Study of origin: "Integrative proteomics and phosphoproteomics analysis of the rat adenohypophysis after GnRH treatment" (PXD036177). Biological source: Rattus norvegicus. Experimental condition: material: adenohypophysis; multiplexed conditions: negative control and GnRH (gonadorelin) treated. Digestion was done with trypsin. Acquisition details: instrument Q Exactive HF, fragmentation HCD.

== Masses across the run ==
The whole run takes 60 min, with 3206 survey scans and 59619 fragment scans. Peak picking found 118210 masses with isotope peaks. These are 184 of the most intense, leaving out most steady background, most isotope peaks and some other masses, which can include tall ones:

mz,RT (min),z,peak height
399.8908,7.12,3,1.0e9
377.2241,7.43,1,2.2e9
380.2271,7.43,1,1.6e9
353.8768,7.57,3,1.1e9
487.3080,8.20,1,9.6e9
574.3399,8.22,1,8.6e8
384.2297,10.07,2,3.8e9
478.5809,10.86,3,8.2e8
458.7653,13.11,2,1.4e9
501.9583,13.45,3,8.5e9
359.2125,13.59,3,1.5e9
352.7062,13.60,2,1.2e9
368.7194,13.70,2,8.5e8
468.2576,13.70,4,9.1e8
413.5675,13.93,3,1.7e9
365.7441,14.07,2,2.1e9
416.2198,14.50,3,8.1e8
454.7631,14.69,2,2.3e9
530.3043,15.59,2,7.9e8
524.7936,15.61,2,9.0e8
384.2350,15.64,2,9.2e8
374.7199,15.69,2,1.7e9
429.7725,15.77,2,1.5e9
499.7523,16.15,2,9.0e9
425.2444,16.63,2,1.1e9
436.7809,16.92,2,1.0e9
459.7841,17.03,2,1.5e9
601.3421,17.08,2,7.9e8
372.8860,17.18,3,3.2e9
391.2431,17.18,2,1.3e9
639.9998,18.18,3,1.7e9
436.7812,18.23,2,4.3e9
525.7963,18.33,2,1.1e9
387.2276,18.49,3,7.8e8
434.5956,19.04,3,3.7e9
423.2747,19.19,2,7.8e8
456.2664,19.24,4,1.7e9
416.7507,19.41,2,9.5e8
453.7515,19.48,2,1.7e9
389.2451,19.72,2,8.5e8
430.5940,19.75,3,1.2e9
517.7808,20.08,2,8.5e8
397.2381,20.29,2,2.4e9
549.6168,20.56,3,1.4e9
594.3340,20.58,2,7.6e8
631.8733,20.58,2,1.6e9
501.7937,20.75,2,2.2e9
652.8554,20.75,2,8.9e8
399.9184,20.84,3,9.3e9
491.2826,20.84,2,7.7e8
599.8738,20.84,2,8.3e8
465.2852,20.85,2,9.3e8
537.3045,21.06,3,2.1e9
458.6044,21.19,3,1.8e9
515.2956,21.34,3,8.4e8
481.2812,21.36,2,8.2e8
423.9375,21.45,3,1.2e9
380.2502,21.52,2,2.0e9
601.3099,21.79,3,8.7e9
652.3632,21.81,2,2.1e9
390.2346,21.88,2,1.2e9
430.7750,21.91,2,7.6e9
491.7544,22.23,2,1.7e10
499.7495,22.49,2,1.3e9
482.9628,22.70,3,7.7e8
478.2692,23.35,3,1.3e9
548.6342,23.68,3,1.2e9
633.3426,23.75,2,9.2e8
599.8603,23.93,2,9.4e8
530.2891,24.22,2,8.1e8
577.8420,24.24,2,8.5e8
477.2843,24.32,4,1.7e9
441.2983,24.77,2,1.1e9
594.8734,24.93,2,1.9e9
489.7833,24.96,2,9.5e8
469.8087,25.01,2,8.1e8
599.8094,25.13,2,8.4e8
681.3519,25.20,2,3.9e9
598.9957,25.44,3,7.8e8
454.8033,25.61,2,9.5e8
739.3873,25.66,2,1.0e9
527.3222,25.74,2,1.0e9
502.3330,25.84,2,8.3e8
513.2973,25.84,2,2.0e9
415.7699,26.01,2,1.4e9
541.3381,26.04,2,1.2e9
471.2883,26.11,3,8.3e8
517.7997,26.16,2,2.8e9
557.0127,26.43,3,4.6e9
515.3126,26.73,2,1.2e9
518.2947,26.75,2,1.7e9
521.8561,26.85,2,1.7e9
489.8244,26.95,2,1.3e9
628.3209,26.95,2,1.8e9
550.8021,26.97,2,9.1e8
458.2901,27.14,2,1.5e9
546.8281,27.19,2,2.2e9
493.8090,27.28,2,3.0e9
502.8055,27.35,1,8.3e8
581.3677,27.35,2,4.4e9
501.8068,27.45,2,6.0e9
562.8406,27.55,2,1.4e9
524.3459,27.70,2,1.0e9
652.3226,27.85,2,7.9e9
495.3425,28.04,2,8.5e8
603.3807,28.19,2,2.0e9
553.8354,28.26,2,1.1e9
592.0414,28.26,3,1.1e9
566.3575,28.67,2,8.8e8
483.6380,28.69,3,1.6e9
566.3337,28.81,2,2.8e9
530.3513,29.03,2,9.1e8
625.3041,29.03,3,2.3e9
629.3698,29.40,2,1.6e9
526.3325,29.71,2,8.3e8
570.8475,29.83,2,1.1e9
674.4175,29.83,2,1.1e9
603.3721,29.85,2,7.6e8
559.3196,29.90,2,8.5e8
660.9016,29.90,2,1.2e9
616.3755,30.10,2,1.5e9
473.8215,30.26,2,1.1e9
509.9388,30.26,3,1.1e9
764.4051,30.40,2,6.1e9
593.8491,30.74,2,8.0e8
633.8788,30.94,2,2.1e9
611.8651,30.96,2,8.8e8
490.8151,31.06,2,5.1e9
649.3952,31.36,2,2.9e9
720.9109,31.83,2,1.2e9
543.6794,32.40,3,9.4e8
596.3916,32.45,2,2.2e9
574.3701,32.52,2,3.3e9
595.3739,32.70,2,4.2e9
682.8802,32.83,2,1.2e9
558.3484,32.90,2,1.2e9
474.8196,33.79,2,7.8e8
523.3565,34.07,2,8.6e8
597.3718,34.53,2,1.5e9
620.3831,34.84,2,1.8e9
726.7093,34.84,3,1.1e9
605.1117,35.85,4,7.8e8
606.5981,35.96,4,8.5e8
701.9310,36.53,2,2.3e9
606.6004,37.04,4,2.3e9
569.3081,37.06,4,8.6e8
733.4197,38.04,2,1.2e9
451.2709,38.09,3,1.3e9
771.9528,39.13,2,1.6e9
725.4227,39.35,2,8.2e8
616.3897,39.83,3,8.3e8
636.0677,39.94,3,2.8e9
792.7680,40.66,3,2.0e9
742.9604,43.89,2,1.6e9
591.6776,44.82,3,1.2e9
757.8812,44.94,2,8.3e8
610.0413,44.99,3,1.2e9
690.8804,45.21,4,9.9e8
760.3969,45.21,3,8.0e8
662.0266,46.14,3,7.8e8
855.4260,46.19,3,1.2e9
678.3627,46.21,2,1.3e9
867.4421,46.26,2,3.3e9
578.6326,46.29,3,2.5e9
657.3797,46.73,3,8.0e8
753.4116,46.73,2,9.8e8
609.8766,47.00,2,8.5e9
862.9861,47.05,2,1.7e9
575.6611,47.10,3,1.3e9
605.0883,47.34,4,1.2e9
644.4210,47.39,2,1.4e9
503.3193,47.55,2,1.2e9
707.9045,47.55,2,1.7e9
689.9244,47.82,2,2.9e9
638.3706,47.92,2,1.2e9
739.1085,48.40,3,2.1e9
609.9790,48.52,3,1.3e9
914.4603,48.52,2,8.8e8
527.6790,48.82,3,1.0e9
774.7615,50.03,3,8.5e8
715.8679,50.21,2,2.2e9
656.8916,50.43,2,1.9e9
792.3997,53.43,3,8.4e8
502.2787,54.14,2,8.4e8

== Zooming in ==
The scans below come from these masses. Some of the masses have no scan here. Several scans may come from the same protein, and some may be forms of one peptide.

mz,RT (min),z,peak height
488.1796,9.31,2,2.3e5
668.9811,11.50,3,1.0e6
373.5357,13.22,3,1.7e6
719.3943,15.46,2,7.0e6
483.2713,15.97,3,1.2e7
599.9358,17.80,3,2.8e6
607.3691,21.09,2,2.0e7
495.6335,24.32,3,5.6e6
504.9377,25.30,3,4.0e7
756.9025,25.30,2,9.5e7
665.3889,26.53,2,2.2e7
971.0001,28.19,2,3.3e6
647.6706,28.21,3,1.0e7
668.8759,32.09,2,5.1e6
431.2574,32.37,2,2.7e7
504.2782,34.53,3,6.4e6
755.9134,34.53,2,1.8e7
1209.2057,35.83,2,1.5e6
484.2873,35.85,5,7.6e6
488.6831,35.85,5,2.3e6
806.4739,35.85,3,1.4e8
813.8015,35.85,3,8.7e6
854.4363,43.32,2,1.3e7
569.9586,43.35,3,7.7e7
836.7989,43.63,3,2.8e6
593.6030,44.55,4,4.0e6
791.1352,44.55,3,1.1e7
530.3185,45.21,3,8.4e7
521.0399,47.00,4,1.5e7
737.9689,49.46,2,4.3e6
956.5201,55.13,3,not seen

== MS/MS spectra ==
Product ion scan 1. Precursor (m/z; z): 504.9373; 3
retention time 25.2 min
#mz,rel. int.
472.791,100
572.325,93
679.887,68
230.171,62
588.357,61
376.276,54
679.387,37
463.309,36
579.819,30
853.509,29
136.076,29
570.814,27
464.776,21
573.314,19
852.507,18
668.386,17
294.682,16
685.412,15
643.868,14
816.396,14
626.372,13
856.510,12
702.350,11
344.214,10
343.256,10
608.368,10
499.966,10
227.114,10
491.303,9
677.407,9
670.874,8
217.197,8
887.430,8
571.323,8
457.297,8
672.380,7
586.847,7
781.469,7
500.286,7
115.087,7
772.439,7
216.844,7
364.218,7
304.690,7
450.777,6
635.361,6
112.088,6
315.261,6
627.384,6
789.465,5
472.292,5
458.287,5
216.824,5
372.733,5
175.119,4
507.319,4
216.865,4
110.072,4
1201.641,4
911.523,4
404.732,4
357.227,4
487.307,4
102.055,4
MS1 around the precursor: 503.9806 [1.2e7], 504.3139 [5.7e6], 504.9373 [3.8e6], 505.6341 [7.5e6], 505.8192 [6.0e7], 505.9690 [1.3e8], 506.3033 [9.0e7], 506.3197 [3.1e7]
Annotated peaks: 376.276 (y1); 463.309 (y2); 626.372 (y3); 458.287 (b2); 573.314 (b3); 702.350 (b4); 816.396 (b5); 887.430 (b6); 608.368 (y3-18); 304.690 (y3-18^2+); 102.055 (E immonium); 136.076 (Y immonium); 230.171 (whole tag)
Interpretation: (+229.16)-DIDENAYSK(+229.16)
Confidence: secure
Alternatives: nothing close
Protein: 26S proteasome non-ATPase regulatory subunit 2 (Psmd2, Q4FZT9)

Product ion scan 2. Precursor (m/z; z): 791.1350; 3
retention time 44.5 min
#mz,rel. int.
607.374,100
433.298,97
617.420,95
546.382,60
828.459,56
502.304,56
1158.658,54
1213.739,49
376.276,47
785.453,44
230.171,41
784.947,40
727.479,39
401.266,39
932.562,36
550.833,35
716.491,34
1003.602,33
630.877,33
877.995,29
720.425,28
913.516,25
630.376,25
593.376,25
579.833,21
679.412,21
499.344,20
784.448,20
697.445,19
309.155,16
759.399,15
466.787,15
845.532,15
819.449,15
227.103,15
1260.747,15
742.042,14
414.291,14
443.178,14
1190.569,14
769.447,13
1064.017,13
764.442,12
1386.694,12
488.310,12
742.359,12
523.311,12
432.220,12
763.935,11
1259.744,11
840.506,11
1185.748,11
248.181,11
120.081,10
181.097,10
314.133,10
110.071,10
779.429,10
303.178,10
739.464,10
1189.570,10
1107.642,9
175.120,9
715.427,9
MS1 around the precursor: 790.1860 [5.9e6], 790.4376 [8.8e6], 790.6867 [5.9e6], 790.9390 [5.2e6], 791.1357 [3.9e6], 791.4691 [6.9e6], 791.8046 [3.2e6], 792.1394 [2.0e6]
Annotated peaks: 376.276 (y1); 433.298 (y2); 546.382 (y3); 617.420 (y4); 716.491 (y5); 845.532 (y6); 1158.658 (y9); 579.833 (y9^2+); 401.266 (b3^2+); 932.562 (b4); 466.787 (b4^2+); 1003.602 (b5); 502.304 (b5^2+); 550.833 (b6^2+); 1213.739 (b7); 607.374 (b7^2+); 720.425 (b9^2+); 763.935 (b10^2+); 828.459 (b11^2+); 877.995 (b12^2+); 913.516 (b13^2+); 819.449 (b11-18^2+); 1185.748 (a7); 785.453 (precursor-17^3+); 227.103 (internal PE); 314.133 (internal PES); 443.178 (internal PESE); 230.171 (whole tag); 764.442 (b10^2+ iso1)
Interpretation: (+229.16)-VK(+229.16)DMAPLPESEVALGK(+229.16)
Confidence: secure
Alternatives: nothing close
Protein: Microtubule-associated protein 4 (Map4, Q5M7W5)
Further peaks fit a co-eluting peptide: (+229.16)-VVAPTISSPVC(+57.02)QEQLVEAGR, 3+, precursor 790.43. Ions: 175.120 (y1); 303.178 (y3); 432.220 (y4); 499.344 (b3); 697.445 (b5); 1189.570 (y10)

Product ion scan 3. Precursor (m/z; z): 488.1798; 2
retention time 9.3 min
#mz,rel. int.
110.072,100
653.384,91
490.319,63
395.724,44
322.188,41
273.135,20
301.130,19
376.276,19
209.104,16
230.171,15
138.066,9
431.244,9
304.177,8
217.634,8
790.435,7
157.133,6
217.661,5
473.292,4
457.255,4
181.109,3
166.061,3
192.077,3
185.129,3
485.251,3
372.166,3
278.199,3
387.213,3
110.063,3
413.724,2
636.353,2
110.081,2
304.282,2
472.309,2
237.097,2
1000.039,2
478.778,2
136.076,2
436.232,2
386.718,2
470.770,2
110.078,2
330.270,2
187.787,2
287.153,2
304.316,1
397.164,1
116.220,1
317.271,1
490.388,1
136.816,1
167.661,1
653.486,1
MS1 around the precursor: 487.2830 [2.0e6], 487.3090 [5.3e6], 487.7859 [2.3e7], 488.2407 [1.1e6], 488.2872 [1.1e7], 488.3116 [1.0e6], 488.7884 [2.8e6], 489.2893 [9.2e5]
Annotated peaks: no assignments
Interpretation: none found

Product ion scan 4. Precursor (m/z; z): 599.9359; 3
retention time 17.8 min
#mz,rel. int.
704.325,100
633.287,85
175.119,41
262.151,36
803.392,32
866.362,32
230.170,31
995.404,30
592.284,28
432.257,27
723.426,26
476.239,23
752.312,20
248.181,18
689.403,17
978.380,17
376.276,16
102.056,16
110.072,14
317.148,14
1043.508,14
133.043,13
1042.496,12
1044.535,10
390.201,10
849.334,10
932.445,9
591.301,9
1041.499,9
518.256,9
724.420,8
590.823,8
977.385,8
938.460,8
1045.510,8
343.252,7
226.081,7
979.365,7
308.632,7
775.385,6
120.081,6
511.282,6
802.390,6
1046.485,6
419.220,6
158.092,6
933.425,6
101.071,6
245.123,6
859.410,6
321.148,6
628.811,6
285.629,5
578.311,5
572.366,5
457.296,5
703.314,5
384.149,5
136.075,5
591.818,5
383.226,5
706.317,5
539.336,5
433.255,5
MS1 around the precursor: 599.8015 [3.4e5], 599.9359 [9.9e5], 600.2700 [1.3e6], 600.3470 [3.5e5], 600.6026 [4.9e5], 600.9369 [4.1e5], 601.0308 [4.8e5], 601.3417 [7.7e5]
Annotated peaks: 175.119 (y1); 262.151 (y2); 432.257 (y4); 592.284 (y5); 752.312 (y6); 866.362 (y7); 995.404 (y8); 390.201 (b1); 518.256 (b2); 633.287 (b3); 704.325 (b4); 803.392 (b5); 932.445 (b6); 1046.485 (b7); 158.092 (y1-17); 245.123 (y2-17); 849.334 (y7-17); 977.385 (y8-18); 978.380 (y8-17); 101.071 (Q immonium); 102.056 (E immonium); 133.043 (C(cam) immonium); 230.170 (whole tag)
Interpretation: (+229.16)-C(+57.02)QDAVENC(+57.02)C(+57.02)GISR
Confidence: secure
Alternatives: nothing close
Protein: Cartilage intermediate layer protein (Cilp, A0ABK0LIQ2)

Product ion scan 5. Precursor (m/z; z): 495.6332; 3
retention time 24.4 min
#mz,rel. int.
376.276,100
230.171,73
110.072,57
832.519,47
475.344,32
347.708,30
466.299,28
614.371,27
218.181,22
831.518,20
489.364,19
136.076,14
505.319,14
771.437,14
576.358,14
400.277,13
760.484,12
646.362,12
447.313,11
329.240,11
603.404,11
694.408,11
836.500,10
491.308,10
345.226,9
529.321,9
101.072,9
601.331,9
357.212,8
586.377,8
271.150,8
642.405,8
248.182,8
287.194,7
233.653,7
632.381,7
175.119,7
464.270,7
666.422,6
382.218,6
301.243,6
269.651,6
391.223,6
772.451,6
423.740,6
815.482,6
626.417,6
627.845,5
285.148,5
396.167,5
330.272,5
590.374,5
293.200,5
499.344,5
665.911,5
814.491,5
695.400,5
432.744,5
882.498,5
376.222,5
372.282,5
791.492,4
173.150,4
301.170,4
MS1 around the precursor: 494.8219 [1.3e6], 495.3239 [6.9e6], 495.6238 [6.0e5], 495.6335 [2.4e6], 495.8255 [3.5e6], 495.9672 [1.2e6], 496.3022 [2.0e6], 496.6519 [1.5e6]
Annotated peaks: 376.276 (y1); 475.344 (y2); 603.404 (y3); 791.492 (y5); 329.240 (b1); 466.299 (b2); 233.653 (b2^2+); 694.408 (b4); 347.708 (b4^2+); 391.223 (b5^2+); 882.498 (b6); 586.377 (y3-17); 382.218 (b5-18^2+); 432.744 (b6-18^2+); 301.243 (a1); 101.072 (Q immonium); 110.072 (H immonium); 230.171 (whole tag)
Interpretation: (+229.16)-VHLDSTQVK(+229.16)
Confidence: secure
Alternatives: nothing close
Protein: Cartilage intermediate layer protein (Cilp, A0ABK0LIQ2)

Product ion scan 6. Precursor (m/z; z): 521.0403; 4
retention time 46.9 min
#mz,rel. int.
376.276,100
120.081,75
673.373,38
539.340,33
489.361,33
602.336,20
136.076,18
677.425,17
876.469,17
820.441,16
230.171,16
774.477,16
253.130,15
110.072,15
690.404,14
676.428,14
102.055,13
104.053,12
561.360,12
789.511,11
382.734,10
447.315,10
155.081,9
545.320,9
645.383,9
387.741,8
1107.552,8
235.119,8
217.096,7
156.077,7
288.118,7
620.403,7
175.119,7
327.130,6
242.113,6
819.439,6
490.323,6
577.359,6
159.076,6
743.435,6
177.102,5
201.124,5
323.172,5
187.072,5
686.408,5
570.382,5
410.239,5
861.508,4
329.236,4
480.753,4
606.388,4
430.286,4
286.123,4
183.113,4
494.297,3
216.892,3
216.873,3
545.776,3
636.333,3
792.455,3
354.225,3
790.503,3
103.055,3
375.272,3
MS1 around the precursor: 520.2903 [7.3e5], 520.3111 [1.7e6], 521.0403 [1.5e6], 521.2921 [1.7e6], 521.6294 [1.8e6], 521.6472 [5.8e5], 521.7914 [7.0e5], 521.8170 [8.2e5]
Annotated peaks: no assignments
Interpretation: unassigned

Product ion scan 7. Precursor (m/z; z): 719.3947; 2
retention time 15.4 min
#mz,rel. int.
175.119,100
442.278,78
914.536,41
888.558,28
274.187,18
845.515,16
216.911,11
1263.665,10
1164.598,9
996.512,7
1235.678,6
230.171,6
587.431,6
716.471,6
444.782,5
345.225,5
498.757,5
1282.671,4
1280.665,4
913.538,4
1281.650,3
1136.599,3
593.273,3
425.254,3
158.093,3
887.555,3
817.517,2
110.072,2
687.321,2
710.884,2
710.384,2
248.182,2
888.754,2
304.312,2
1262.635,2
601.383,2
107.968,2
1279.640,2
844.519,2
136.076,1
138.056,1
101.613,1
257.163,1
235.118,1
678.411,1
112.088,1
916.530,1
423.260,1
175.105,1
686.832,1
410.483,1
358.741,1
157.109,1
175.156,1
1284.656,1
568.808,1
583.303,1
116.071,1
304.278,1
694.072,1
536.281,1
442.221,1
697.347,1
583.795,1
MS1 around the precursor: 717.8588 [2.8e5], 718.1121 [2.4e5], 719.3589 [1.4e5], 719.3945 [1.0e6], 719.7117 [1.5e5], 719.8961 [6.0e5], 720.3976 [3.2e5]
Annotated peaks: 175.119 (y1); 274.187 (y2); 345.225 (y3); 442.278 (y4); 593.273 (y5); 587.431 (b1); 716.471 (b2); 845.515 (b3); 996.512 (b4); 498.757 (b4^2+); 1164.598 (b6); 1263.665 (b7); 157.109 (y1-18); 158.093 (y1-17); 257.163 (y2-17); 425.254 (y4-17); 817.517 (a3); 1136.599 (a6); 1235.678 (a7); 710.384 (precursor-18^2+); 710.884 (precursor-17^2+); 112.088 (R-17 immonium); 230.171 (whole tag)
Interpretation: (+229.16)-K(+229.16)EEC(+47.98)PAVR
Confidence: probable
Alternatives: nothing close
Protein: Protein disulfide-isomerase (P4hb, P04785)

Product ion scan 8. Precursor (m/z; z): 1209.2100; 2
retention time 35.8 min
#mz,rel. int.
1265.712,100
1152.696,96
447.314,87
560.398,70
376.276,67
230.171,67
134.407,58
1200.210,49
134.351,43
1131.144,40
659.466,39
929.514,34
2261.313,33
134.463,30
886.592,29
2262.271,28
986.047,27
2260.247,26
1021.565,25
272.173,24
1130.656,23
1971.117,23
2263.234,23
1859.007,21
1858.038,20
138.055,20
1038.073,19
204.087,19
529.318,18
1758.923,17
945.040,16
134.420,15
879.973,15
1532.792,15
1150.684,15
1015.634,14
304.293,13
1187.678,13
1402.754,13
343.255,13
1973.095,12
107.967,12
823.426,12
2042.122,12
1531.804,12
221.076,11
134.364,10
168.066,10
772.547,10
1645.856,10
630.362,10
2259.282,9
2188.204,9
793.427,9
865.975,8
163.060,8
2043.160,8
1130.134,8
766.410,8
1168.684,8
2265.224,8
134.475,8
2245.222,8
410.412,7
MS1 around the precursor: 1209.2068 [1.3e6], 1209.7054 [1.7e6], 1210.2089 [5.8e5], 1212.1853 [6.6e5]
Annotated peaks: 376.276 (y1); 447.314 (y2); 560.398 (y3); 659.466 (y4); 772.547 (y5); 886.592 (y6); 1015.634 (y7); 1152.696 (y8); 945.040 (y12^2+); 1038.073 (y14^2+); 343.255 (b1); 529.318 (b3); 630.362 (b4); 793.427 (b5); 1150.684 (b6); 1265.712 (b7); 1402.754 (b8); 1531.804 (b9); 766.410 (b9^2+); 1645.856 (b10); 823.426 (b10^2+); 1758.923 (b11); 879.973 (b11^2+); 1858.038 (b12); 929.514 (b12^2+); 1971.117 (b13); 986.047 (b13^2+); 2042.122 (b14); 1021.565 (b14^2+); 1200.210 (precursor-18^2+); 230.171 (whole tag)
Interpretation: (+229.16)-LGETYK(+229.16)DHENIVIAK(+229.16)
Confidence: secure
Alternatives: nothing close
Protein: Protein disulfide-isomerase (P4hb, P04785)

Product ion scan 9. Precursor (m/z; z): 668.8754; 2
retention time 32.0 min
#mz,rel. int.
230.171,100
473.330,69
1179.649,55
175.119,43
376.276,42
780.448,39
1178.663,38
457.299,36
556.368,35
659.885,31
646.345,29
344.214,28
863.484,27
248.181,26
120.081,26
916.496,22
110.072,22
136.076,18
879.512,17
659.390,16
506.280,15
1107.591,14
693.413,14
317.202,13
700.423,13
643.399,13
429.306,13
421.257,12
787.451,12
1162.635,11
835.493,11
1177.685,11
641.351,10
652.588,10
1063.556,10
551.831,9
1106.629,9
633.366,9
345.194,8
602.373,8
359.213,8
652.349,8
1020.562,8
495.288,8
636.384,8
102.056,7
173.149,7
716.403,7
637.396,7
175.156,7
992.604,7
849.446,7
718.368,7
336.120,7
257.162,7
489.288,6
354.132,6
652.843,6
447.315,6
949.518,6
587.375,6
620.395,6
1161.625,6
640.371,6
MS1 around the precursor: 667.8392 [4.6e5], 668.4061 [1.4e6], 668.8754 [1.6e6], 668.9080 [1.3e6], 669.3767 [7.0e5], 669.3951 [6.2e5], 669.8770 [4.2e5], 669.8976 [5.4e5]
Annotated peaks: 175.119 (y1); 421.257 (y3); 949.518 (y8); 317.202 (b1); 489.288 (b3); 602.373 (b4); 787.451 (b6); 916.496 (b7); 1063.556 (b8); 1162.635 (b9); 257.162 (y2-17); 102.056 (E immonium); 120.081 (F immonium); 230.171 (whole tag)
Interpretation: (+229.16)-SATINAEFVR
Confidence: secure
Alternatives: nothing close
Protein: Cartilage intermediate layer protein (Cilp, A0ABK0LIQ2)

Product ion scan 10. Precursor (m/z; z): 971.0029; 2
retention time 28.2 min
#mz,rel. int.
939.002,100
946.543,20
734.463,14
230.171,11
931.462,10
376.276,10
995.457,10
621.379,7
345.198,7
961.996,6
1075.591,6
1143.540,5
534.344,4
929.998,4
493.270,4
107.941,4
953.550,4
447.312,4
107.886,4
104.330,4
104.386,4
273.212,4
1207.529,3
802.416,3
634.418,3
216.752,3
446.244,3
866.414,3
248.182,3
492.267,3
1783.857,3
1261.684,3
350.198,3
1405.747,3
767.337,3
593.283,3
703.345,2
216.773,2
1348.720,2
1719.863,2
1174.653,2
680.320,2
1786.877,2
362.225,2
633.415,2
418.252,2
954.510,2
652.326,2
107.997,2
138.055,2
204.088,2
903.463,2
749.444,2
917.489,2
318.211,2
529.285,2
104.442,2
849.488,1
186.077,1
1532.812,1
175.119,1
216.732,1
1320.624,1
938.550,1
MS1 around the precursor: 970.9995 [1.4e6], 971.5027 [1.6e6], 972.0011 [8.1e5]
Annotated peaks: 376.276 (y1); 447.312 (y2); 534.344 (y3); 621.379 (y4); 734.463 (y5); 849.488 (y6); 946.543 (y7); 1075.591 (y8); 1174.653 (y9); 1261.684 (y10); 1348.720 (y11); 345.198 (b1); 446.244 (b2); 593.283 (b3); 680.320 (b4); 767.337 (b5); 866.414 (b6); 995.457 (b7); 1207.529 (b9); 1320.624 (b10); 529.285 (y8-18^2+); 1532.812 (y13-64); 703.345 (b5-64); 802.416 (b6-64); 931.462 (b7-64); 1143.540 (b9-64); 418.252 (a2); 939.002 (precursor-64^2+); 961.996 (precursor-18^2+); 230.171 (whole tag)
Interpretation: (+229.16)-DTM(+15.99)SSVEPDISSAK(+229.16)
Confidence: secure
Alternatives: nothing close
Protein: Microtubule-associated protein 4 (Map4, Q5M7W5)

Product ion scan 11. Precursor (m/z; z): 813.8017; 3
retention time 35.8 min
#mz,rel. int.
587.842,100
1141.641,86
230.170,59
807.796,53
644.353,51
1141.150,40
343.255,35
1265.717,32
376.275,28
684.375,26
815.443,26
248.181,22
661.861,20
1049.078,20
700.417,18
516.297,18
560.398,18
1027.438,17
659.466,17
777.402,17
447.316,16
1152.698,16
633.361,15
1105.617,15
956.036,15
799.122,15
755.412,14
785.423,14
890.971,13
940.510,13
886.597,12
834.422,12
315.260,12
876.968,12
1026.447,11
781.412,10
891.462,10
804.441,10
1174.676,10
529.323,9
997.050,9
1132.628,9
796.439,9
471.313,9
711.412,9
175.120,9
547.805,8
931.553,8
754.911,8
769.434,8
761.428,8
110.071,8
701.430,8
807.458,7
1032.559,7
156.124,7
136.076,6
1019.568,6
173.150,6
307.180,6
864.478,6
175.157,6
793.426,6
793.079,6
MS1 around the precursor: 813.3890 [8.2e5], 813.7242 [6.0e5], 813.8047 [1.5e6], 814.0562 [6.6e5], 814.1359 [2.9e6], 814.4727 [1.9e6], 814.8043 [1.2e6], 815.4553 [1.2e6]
Against scan 8, this peptide measures about 21.98 Da heavier. Shared peaks include scan 8's b3, b5, b7, y1, y2, y3, y4 and y6. Moved by the same mass, divided by the ion's charge: that scan's b9^2+ to 777.402, b10^2+ to 834.422, b11^2+ to 890.971, b12^2+ to 940.510, b13^2+ to 997.050.
Annotated peaks: 376.275 (y1); 447.316 (y2); 560.398 (y3); 659.466 (y4); 886.597 (y6); 1174.676 (y8); 587.842 (y8^2+); 956.036 (y12^2+); 1049.078 (y14^2+); 343.255 (b1); 529.323 (b3); 793.426 (b5); 1265.717 (b7); 633.361 (b7^2+); 777.402 (b9^2+); 834.422 (b10^2+); 890.971 (b11^2+); 940.510 (b12^2+); 997.050 (b13^2+); 1032.559 (b14^2+); 315.260 (a1); 807.796 (precursor-18^3+); 110.071 (H immonium); 136.076 (Y immonium); 230.170 (whole tag)
Interpretation: (+229.16)-LGETYK(+229.16)DHENIVIAK(+229.16) plus a sodium ion in place of a proton (+21.982 Da), site not determined
Confidence: probable
Alternatives: nothing close
Protein: Protein disulfide-isomerase (P4hb, P04785)

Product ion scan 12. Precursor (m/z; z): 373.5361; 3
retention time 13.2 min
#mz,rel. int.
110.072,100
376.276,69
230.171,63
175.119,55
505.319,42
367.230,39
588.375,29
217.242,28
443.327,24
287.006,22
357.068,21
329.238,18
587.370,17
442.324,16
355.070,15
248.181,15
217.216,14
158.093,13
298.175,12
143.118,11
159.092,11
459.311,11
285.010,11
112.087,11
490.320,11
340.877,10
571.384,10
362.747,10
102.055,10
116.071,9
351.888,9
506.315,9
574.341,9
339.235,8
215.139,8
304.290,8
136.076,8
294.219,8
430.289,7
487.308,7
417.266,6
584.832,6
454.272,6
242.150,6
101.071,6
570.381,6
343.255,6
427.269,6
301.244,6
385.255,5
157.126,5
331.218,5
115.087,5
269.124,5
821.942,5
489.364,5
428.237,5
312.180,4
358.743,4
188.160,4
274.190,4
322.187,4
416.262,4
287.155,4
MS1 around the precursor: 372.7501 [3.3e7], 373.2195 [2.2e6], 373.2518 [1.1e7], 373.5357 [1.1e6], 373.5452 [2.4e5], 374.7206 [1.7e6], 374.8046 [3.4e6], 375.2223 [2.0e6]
Annotated peaks: no assignments
Interpretation: no reliable match

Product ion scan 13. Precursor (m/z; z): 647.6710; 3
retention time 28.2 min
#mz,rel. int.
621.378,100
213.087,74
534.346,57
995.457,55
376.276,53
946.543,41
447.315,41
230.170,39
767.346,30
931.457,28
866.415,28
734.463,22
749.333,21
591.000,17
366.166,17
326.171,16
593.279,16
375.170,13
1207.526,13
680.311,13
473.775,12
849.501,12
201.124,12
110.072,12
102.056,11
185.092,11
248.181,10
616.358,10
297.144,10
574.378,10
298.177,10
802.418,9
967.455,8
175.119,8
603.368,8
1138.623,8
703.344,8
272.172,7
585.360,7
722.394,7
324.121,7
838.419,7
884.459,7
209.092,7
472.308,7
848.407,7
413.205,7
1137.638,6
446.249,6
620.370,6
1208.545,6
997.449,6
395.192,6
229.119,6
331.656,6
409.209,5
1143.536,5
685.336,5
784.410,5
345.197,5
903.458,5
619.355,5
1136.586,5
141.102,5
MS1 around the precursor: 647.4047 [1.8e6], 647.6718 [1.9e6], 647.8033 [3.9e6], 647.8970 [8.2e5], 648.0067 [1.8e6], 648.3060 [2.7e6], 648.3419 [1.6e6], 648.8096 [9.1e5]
The same neutral mass as scan 10, in a different charge state and at about the same time. Shared peaks include that scan's b6, b7, y1, y2, y3, y4, y5 and y7.
Annotated peaks: 376.276 (y1); 447.315 (y2); 534.346 (y3); 621.378 (y4); 734.463 (y5); 946.543 (y7); 473.775 (y7^2+); 345.197 (b1); 446.249 (b2); 593.279 (b3); 680.311 (b4); 767.346 (b5); 866.415 (b6); 995.457 (b7); 603.368 (y4-18); 703.344 (b5-64); 749.333 (b5-18); 802.418 (b6-64); 848.407 (b6-18); 931.457 (b7-64); 1143.536 (b9-64); 838.419 (a6); 185.092 (internal PD-28); 201.124 (internal IS); 213.087 (internal PD); 229.119 (internal VE); 326.171 (internal VEP); 413.205 (internal SVEP); 102.056 (E immonium); 230.170 (whole tag)
Interpretation: (+229.16)-DTM(+15.99)SSVEPDISSAK(+229.16)
Confidence: secure
Alternatives: nothing close
Protein: Microtubule-associated protein 4 (Map4, Q5M7W5)

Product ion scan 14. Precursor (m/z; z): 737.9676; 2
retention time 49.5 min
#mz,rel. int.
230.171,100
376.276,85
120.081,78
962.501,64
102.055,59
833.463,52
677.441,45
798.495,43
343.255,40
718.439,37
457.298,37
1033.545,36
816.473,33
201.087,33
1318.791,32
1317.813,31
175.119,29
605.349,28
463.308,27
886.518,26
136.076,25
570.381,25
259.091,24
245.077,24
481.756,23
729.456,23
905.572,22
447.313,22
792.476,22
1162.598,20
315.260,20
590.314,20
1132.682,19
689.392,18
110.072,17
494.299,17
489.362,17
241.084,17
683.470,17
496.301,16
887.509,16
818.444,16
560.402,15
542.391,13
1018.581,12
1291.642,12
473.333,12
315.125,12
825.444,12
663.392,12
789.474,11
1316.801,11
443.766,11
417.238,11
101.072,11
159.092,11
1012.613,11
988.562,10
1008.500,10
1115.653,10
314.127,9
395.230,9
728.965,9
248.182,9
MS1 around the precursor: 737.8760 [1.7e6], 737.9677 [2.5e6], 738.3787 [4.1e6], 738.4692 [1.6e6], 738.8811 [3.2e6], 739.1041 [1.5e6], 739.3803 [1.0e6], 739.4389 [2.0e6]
Annotated peaks: 376.276 (y1); 463.308 (y2); 677.441 (y4); 792.476 (y5); 1132.682 (y8); 343.255 (b1); 457.298 (b2); 570.381 (b3); 683.470 (b4); 798.495 (b5); 1115.653 (y8-17); 315.260 (a1); 542.391 (a3); 728.965 (precursor-18^2+); 729.456 (precursor-17^2+); 230.171 (whole tag)
Interpretation: (+229.16)-LNILDTLSK(+229.16)
Confidence: secure
Alternatives: nothing close
Protein: 26S proteasome non-ATPase regulatory subunit 2 (Psmd2, Q4FZT9)

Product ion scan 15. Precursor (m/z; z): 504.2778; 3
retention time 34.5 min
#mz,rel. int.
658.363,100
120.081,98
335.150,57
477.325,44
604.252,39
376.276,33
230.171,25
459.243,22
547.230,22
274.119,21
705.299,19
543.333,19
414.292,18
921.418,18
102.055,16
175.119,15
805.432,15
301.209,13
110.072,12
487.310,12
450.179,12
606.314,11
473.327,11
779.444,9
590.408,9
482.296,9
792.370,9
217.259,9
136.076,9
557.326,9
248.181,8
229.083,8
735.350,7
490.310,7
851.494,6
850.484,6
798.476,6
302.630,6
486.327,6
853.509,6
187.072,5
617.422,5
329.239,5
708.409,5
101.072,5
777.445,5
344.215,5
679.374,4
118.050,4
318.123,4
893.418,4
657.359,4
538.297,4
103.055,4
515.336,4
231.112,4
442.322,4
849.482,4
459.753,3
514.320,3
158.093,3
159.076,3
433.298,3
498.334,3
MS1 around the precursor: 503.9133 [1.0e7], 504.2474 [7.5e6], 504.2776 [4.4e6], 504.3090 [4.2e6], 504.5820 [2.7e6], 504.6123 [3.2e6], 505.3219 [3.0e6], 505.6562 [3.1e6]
Annotated peaks: 376.276 (y1); 477.325 (y2); 590.408 (y3); 344.215 (b1); 459.243 (b2); 606.314 (b3); 735.350 (b4); 792.370 (b5); 921.418 (b6); 893.418 (a6); 102.055 (E immonium); 120.081 (F immonium); 230.171 (whole tag)
Interpretation: (+229.16)-NN(+0.98)FEGEITK(+229.16)
Confidence: probable
Alternatives: nothing close
Protein: Protein disulfide-isomerase (P4hb, P04785)

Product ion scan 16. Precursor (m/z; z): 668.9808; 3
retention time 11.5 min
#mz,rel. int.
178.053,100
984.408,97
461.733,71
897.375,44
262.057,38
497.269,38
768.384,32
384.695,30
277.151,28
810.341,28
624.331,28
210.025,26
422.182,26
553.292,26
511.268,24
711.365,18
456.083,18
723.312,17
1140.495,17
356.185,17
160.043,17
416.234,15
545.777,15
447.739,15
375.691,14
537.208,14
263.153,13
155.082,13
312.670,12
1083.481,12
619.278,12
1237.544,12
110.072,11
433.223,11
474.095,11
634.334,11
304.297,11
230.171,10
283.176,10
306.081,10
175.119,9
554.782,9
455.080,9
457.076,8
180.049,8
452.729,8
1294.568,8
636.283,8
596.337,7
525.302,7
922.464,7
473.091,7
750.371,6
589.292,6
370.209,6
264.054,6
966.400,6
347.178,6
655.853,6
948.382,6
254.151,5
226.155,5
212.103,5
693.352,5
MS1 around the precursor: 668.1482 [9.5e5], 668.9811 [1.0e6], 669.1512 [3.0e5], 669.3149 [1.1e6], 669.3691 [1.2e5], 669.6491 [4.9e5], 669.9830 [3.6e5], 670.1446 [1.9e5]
Annotated peaks: 175.119 (y1); 422.182 (y3); 537.208 (y4); 636.283 (y5); 723.312 (y6); 810.341 (y7); 897.375 (y8); 984.408 (y9); 1083.481 (y10); 1140.495 (y11); 1237.544 (y12); 619.278 (y12^2+); 1294.568 (y13); 416.234 (b2); 553.292 (b3); 277.151 (b3^2+); 624.331 (b4); 312.670 (b4^2+); 711.365 (b5); 356.185 (b5^2+); 768.384 (b6); 384.695 (b6^2+); 433.223 (b7^2+); 922.464 (b8); 461.733 (b8^2+); 511.268 (b9^2+); 554.782 (b10^2+); 966.400 (y9-18); 693.352 (b5-18); 347.178 (b5-18^2+); 750.371 (b6-18); 375.691 (b6-18^2+); 452.729 (b8-18^2+); 545.777 (b10-18^2+); 589.292 (b11-18^2+); 525.302 (a3); 596.337 (a4); 155.082 (internal GP); 212.103 (internal GPG); 254.151 (internal PGV); 110.072 (H immonium); 230.171 (whole tag)
Interpretation: (+229.16)-GEHASGPGVSSSSVDC(+57.02)SR
Confidence: secure
Alternatives: nothing close
Protein: RCG49180 (Nopchap1, A6IFG8)

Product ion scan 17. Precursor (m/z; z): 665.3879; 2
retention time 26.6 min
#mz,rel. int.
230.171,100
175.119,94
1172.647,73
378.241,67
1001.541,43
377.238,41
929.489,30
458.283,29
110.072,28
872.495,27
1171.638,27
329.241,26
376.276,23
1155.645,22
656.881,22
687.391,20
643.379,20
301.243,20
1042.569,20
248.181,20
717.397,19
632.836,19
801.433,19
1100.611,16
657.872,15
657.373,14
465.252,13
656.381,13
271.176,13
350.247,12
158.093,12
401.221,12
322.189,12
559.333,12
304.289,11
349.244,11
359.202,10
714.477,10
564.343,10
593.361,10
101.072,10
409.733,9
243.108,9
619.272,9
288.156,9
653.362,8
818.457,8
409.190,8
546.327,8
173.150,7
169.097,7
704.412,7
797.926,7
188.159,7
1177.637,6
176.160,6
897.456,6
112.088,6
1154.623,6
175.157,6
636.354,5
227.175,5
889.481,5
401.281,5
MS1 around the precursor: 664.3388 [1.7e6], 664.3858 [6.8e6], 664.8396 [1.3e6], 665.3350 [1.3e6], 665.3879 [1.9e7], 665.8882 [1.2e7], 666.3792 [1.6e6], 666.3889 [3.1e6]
Annotated peaks: 175.119 (y1); 401.281 (y3); 643.379 (y5); 872.495 (y7); 1001.541 (y8); 329.241 (b1); 458.283 (b2); 559.333 (b3); 687.391 (b4); 801.433 (b5); 929.489 (b6); 1042.569 (b7); 1155.645 (b8); 158.093 (y1-17); 271.176 (y2-17); 301.243 (a1); 656.381 (precursor-18^2+); 656.881 (precursor-17^2+); 101.072 (Q immonium); 112.088 (R-17 immonium); 230.171 (whole tag)
Interpretation: (+229.16)-VETQNQLLR
Confidence: secure
Alternatives: nothing close
Protein: Dysferlin (Dysf, A0A0G2K7B6)

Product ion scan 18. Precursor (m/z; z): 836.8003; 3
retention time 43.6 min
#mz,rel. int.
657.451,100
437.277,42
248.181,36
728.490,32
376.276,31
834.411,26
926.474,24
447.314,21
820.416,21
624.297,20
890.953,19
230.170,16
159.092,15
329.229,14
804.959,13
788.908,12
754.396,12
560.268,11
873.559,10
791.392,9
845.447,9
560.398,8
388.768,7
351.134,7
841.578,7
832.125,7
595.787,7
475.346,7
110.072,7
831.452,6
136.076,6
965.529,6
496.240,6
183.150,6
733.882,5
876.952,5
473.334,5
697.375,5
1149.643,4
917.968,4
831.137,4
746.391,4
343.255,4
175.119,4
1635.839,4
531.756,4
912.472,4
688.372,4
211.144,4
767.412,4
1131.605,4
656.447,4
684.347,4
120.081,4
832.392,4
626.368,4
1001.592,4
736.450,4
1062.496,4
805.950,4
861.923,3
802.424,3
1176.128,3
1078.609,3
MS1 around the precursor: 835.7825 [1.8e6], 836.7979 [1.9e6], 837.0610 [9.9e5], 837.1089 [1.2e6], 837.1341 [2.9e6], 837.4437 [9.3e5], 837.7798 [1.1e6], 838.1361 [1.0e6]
Annotated peaks: no assignments
Interpretation: unidentified

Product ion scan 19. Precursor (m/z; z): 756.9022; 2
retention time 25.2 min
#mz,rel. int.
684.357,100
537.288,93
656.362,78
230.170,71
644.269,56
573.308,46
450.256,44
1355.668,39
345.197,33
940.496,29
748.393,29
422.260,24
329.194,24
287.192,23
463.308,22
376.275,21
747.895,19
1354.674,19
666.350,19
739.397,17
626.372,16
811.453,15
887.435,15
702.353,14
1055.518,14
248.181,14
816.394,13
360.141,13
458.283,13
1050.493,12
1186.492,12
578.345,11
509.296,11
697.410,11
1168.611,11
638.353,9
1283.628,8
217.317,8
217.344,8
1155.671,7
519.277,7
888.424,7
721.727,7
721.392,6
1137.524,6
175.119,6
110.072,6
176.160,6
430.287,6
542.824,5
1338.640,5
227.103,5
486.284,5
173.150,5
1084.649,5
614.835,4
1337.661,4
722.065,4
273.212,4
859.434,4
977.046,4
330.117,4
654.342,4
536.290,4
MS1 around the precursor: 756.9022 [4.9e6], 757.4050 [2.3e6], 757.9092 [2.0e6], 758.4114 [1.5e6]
The same neutral mass as scan 1, at another charge and at about the same time. The peaks in common include that scan's b2, b3, b4, b5, b6, y1, y2 and y3.
Annotated peaks: 376.275 (y1); 463.308 (y2); 626.372 (y3); 697.410 (y4); 811.453 (y5); 940.496 (y6); 1055.518 (y7); 1168.611 (y8); 345.197 (b1); 458.283 (b2); 573.308 (b3); 702.353 (b4); 816.394 (b5); 887.435 (b6); 1050.493 (b7); 1137.524 (b8); 430.287 (a2); 859.434 (a6); 747.895 (precursor-18^2+); 748.393 (precursor-17^2+); 230.170 (whole tag)
Interpretation: (+229.16)-DIDENAYSK(+229.16)
Confidence: secure
Alternatives: nothing close
Protein: 26S proteasome non-ATPase regulatory subunit 2 (Psmd2, Q4FZT9)

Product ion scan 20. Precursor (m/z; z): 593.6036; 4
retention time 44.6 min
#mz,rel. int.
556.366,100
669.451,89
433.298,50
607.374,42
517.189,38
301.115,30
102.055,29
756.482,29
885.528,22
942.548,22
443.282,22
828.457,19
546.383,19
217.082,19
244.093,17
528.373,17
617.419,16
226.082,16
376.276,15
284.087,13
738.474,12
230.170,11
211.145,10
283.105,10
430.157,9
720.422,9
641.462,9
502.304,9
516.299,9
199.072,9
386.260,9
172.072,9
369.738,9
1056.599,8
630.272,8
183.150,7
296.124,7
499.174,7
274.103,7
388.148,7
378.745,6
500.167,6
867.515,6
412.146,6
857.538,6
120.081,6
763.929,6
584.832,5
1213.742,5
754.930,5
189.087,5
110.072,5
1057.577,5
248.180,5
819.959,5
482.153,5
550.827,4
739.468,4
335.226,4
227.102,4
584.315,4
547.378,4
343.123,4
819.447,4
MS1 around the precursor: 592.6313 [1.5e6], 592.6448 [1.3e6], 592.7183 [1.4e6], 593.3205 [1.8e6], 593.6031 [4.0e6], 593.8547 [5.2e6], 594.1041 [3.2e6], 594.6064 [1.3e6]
Same neutral mass as scan 2, in a different charge state and at about the same time. Recurring here: scan 2's b7, b7^2+, b9^2+, b11^2+, y1, y2, y3 and y4.
Annotated peaks: 376.276 (y1); 433.298 (y2); 546.383 (y3); 617.419 (y4); 502.304 (b5^2+); 550.827 (b6^2+); 1213.742 (b7); 607.374 (b7^2+); 720.422 (b9^2+); 828.457 (b11^2+); 528.373 (y3-18); 754.930 (b10-18^2+); 819.447 (b11-18^2+); 102.055 (E immonium); 230.170 (whole tag)
Interpretation: (+229.16)-VK(+229.16)DMAPLPESEVALGK(+229.16)
Confidence: secure
Alternatives: nothing close
Protein: Microtubule-associated protein 4 (Map4, Q5M7W5)

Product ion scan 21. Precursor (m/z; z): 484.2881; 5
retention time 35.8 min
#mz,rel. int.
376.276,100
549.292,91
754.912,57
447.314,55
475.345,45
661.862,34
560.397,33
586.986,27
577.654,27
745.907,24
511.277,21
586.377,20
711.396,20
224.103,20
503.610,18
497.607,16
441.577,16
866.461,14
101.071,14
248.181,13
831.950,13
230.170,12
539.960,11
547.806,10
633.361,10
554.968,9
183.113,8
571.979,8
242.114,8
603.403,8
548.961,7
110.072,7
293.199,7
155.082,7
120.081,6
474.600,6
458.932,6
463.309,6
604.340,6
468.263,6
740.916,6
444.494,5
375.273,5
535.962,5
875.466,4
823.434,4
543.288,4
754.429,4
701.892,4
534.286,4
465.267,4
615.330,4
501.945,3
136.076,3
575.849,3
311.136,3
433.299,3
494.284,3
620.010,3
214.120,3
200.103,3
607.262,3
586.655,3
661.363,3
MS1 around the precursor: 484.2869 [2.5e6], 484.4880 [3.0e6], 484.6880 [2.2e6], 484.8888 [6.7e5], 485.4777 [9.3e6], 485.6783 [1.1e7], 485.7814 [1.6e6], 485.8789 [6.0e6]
Same neutral mass as scan 8, in a different charge state and at about the same time. Recurring here: that scan's b10^2+, y1, y2 and y3.
Annotated peaks: 376.276 (y1); 447.314 (y2); 560.397 (y3); 575.849 (b6^2+); 633.361 (b7^2+); 701.892 (b8^2+); 468.263 (b8^3+); 511.277 (b9^3+); 823.434 (b10^2+); 549.292 (b10^3+); 586.986 (b11^3+); 620.010 (b12^3+); 110.072 (H immonium); 136.076 (Y immonium); 230.170 (whole tag)
Interpretation: (+229.16)-LGETYK(+229.16)DHENIVIAK(+229.16)
Confidence: secure
Alternatives: nothing close
Protein: Protein disulfide-isomerase (P4hb, P04785)

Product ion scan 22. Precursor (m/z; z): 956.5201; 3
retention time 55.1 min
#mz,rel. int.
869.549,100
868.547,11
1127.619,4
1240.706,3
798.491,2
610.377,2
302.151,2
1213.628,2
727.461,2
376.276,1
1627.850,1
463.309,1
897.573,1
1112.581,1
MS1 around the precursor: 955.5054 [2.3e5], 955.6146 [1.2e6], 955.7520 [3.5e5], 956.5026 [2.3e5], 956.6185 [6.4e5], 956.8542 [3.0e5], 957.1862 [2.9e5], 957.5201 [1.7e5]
Annotated peaks: 376.276 (y1); 463.309 (y2); 610.377 (y3); 1112.581 (y8); 1213.628 (y9); 1627.850 (y13); 727.461 (b5); 798.491 (b6); 897.573 (b7); 1127.619 (b9); 1240.706 (b10)
Interpretation: (+229.16)-LLAAEAVDDIPFGITSNSDVFSK(+229.16)
Confidence: probable
Alternatives: nothing close
Protein: Protein disulfide-isomerase (P4hb, P04785)

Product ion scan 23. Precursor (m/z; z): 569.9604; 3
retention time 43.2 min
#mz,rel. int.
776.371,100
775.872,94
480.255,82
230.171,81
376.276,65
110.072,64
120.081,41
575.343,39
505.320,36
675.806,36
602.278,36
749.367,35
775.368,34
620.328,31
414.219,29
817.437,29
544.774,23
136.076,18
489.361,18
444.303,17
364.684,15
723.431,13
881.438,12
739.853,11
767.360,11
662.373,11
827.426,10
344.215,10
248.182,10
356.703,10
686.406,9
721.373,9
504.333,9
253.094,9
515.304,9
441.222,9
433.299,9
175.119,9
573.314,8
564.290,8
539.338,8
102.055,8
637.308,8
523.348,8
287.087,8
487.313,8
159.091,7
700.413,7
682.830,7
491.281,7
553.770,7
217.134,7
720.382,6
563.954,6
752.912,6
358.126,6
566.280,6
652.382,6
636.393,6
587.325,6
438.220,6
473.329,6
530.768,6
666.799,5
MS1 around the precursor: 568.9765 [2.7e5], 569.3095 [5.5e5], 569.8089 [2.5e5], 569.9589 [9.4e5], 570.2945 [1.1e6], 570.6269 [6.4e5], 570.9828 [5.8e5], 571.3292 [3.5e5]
Annotated peaks: 376.276 (y1); 505.320 (y2); 480.255 (y6^2+); 544.774 (y7^2+); 682.830 (y9^2+); 344.215 (b1); 491.281 (b2); 620.328 (b3); 749.367 (b4); 487.313 (y2-18); 721.373 (a4); 563.954 (precursor-18^3+); 564.290 (precursor-17^3+); 102.055 (E immonium); 120.081 (F immonium); 230.171 (whole tag)
Interpretation: (+229.16)-NFEEVAFDEK(+229.16) with a sodium ion in place of a proton (+21.982 Da); the site is not settled
Confidence: probable
Alternatives: nothing close
Protein: Protein disulfide-isomerase (P4hb, P04785)

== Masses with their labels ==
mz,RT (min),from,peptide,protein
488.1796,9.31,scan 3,unlabelled,-
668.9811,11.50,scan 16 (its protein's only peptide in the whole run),(+229.16)-GEHASGPGVSSSSVDC(+57.02)SR,Nopchap1 (rests on one peptide)
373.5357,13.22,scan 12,unlabelled,-
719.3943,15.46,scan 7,(+229.16)-K(+229.16)EEC(+47.98)PAVR,P4hb
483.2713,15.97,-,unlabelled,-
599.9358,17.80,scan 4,(+229.16)-C(+57.02)QDAVENC(+57.02)C(+57.02)GISR,Cilp
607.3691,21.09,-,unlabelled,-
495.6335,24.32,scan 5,(+229.16)-VHLDSTQVK(+229.16),Cilp
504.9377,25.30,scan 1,(+229.16)-DIDENAYSK(+229.16),Psmd2
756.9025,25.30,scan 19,(+229.16)-DIDENAYSK(+229.16),Psmd2
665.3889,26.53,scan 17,(+229.16)-VETQNQLLR,Dysf
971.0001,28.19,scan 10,(+229.16)-DTM(+15.99)SSVEPDISSAK(+229.16),Map4
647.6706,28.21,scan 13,(+229.16)-DTM(+15.99)SSVEPDISSAK(+229.16),Map4
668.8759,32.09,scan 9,(+229.16)-SATINAEFVR,Cilp
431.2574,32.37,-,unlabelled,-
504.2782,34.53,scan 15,(+229.16)-NN(+0.98)FEGEITK(+229.16),P4hb
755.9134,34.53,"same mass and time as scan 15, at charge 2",(+229.16)-NN(+0.98)FEGEITK(+229.16),P4hb
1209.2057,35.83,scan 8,(+229.16)-LGETYK(+229.16)DHENIVIAK(+229.16),P4hb
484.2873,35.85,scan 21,(+229.16)-LGETYK(+229.16)DHENIVIAK(+229.16),P4hb
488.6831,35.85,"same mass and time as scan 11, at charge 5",(+229.16)-LGETYK(+229.16)DHENIVIAK(+229.16) with a sodium ion in place of a proton (+21.982 Da); the site is not settled,P4hb
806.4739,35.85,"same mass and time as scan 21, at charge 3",(+229.16)-LGETYK(+229.16)DHENIVIAK(+229.16),P4hb
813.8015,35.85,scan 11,"(+229.16)-LGETYK(+229.16)DHENIVIAK(+229.16), carrying a sodium ion in place of a proton (+21.982 Da) at an undetermined site",P4hb
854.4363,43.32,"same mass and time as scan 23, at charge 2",(+229.16)-NFEEVAFDEK(+229.16) + a sodium ion in place of a proton (+21.982 Da) (site open),P4hb
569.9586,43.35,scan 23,"(+229.16)-NFEEVAFDEK(+229.16) plus a sodium ion in place of a proton (+21.982 Da), site not determined",P4hb
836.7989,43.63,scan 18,unlabelled,-
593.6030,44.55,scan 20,(+229.16)-VK(+229.16)DMAPLPESEVALGK(+229.16),Map4
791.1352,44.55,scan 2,(+229.16)-VK(+229.16)DMAPLPESEVALGK(+229.16),Map4
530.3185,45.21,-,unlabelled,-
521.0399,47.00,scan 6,unlabelled,-
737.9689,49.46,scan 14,(+229.16)-LNILDTLSK(+229.16),Psmd2
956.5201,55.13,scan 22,(+229.16)-LLAAEAVDDIPFGITSNSDVFSK(+229.16),P4hb

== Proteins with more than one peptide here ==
- Scans 1, 14 and 19: 2 peptides of 26S proteasome non-ATPase regulatory subunit 2 (Psmd2, Q4FZT9). These scans cover residues 220-228 and 704-712 of its 908 residues.
- Scans 2, 10, 13 and 20: 2 peptides of Microtubule-associated protein 4 (Map4, Q5M7W5). These scans cover residues 320-333 and 474-489 of its 1057 residues.
- Scans 4, 5 and 9: 3 peptides of Cartilage intermediate layer protein (Cilp, A0ABK0LIQ2). These scans cover residues 296-305, 447-459 and 680-688 of its 1184 residues.
- Scans 7, 8, 11, 15, 21, 22 and 23: 5 peptides of Protein disulfide-isomerase (P4hb, P04785). These scans cover residues 175-197, 216-224, 311-318, 378-387 and 412-426 of its 509 residues.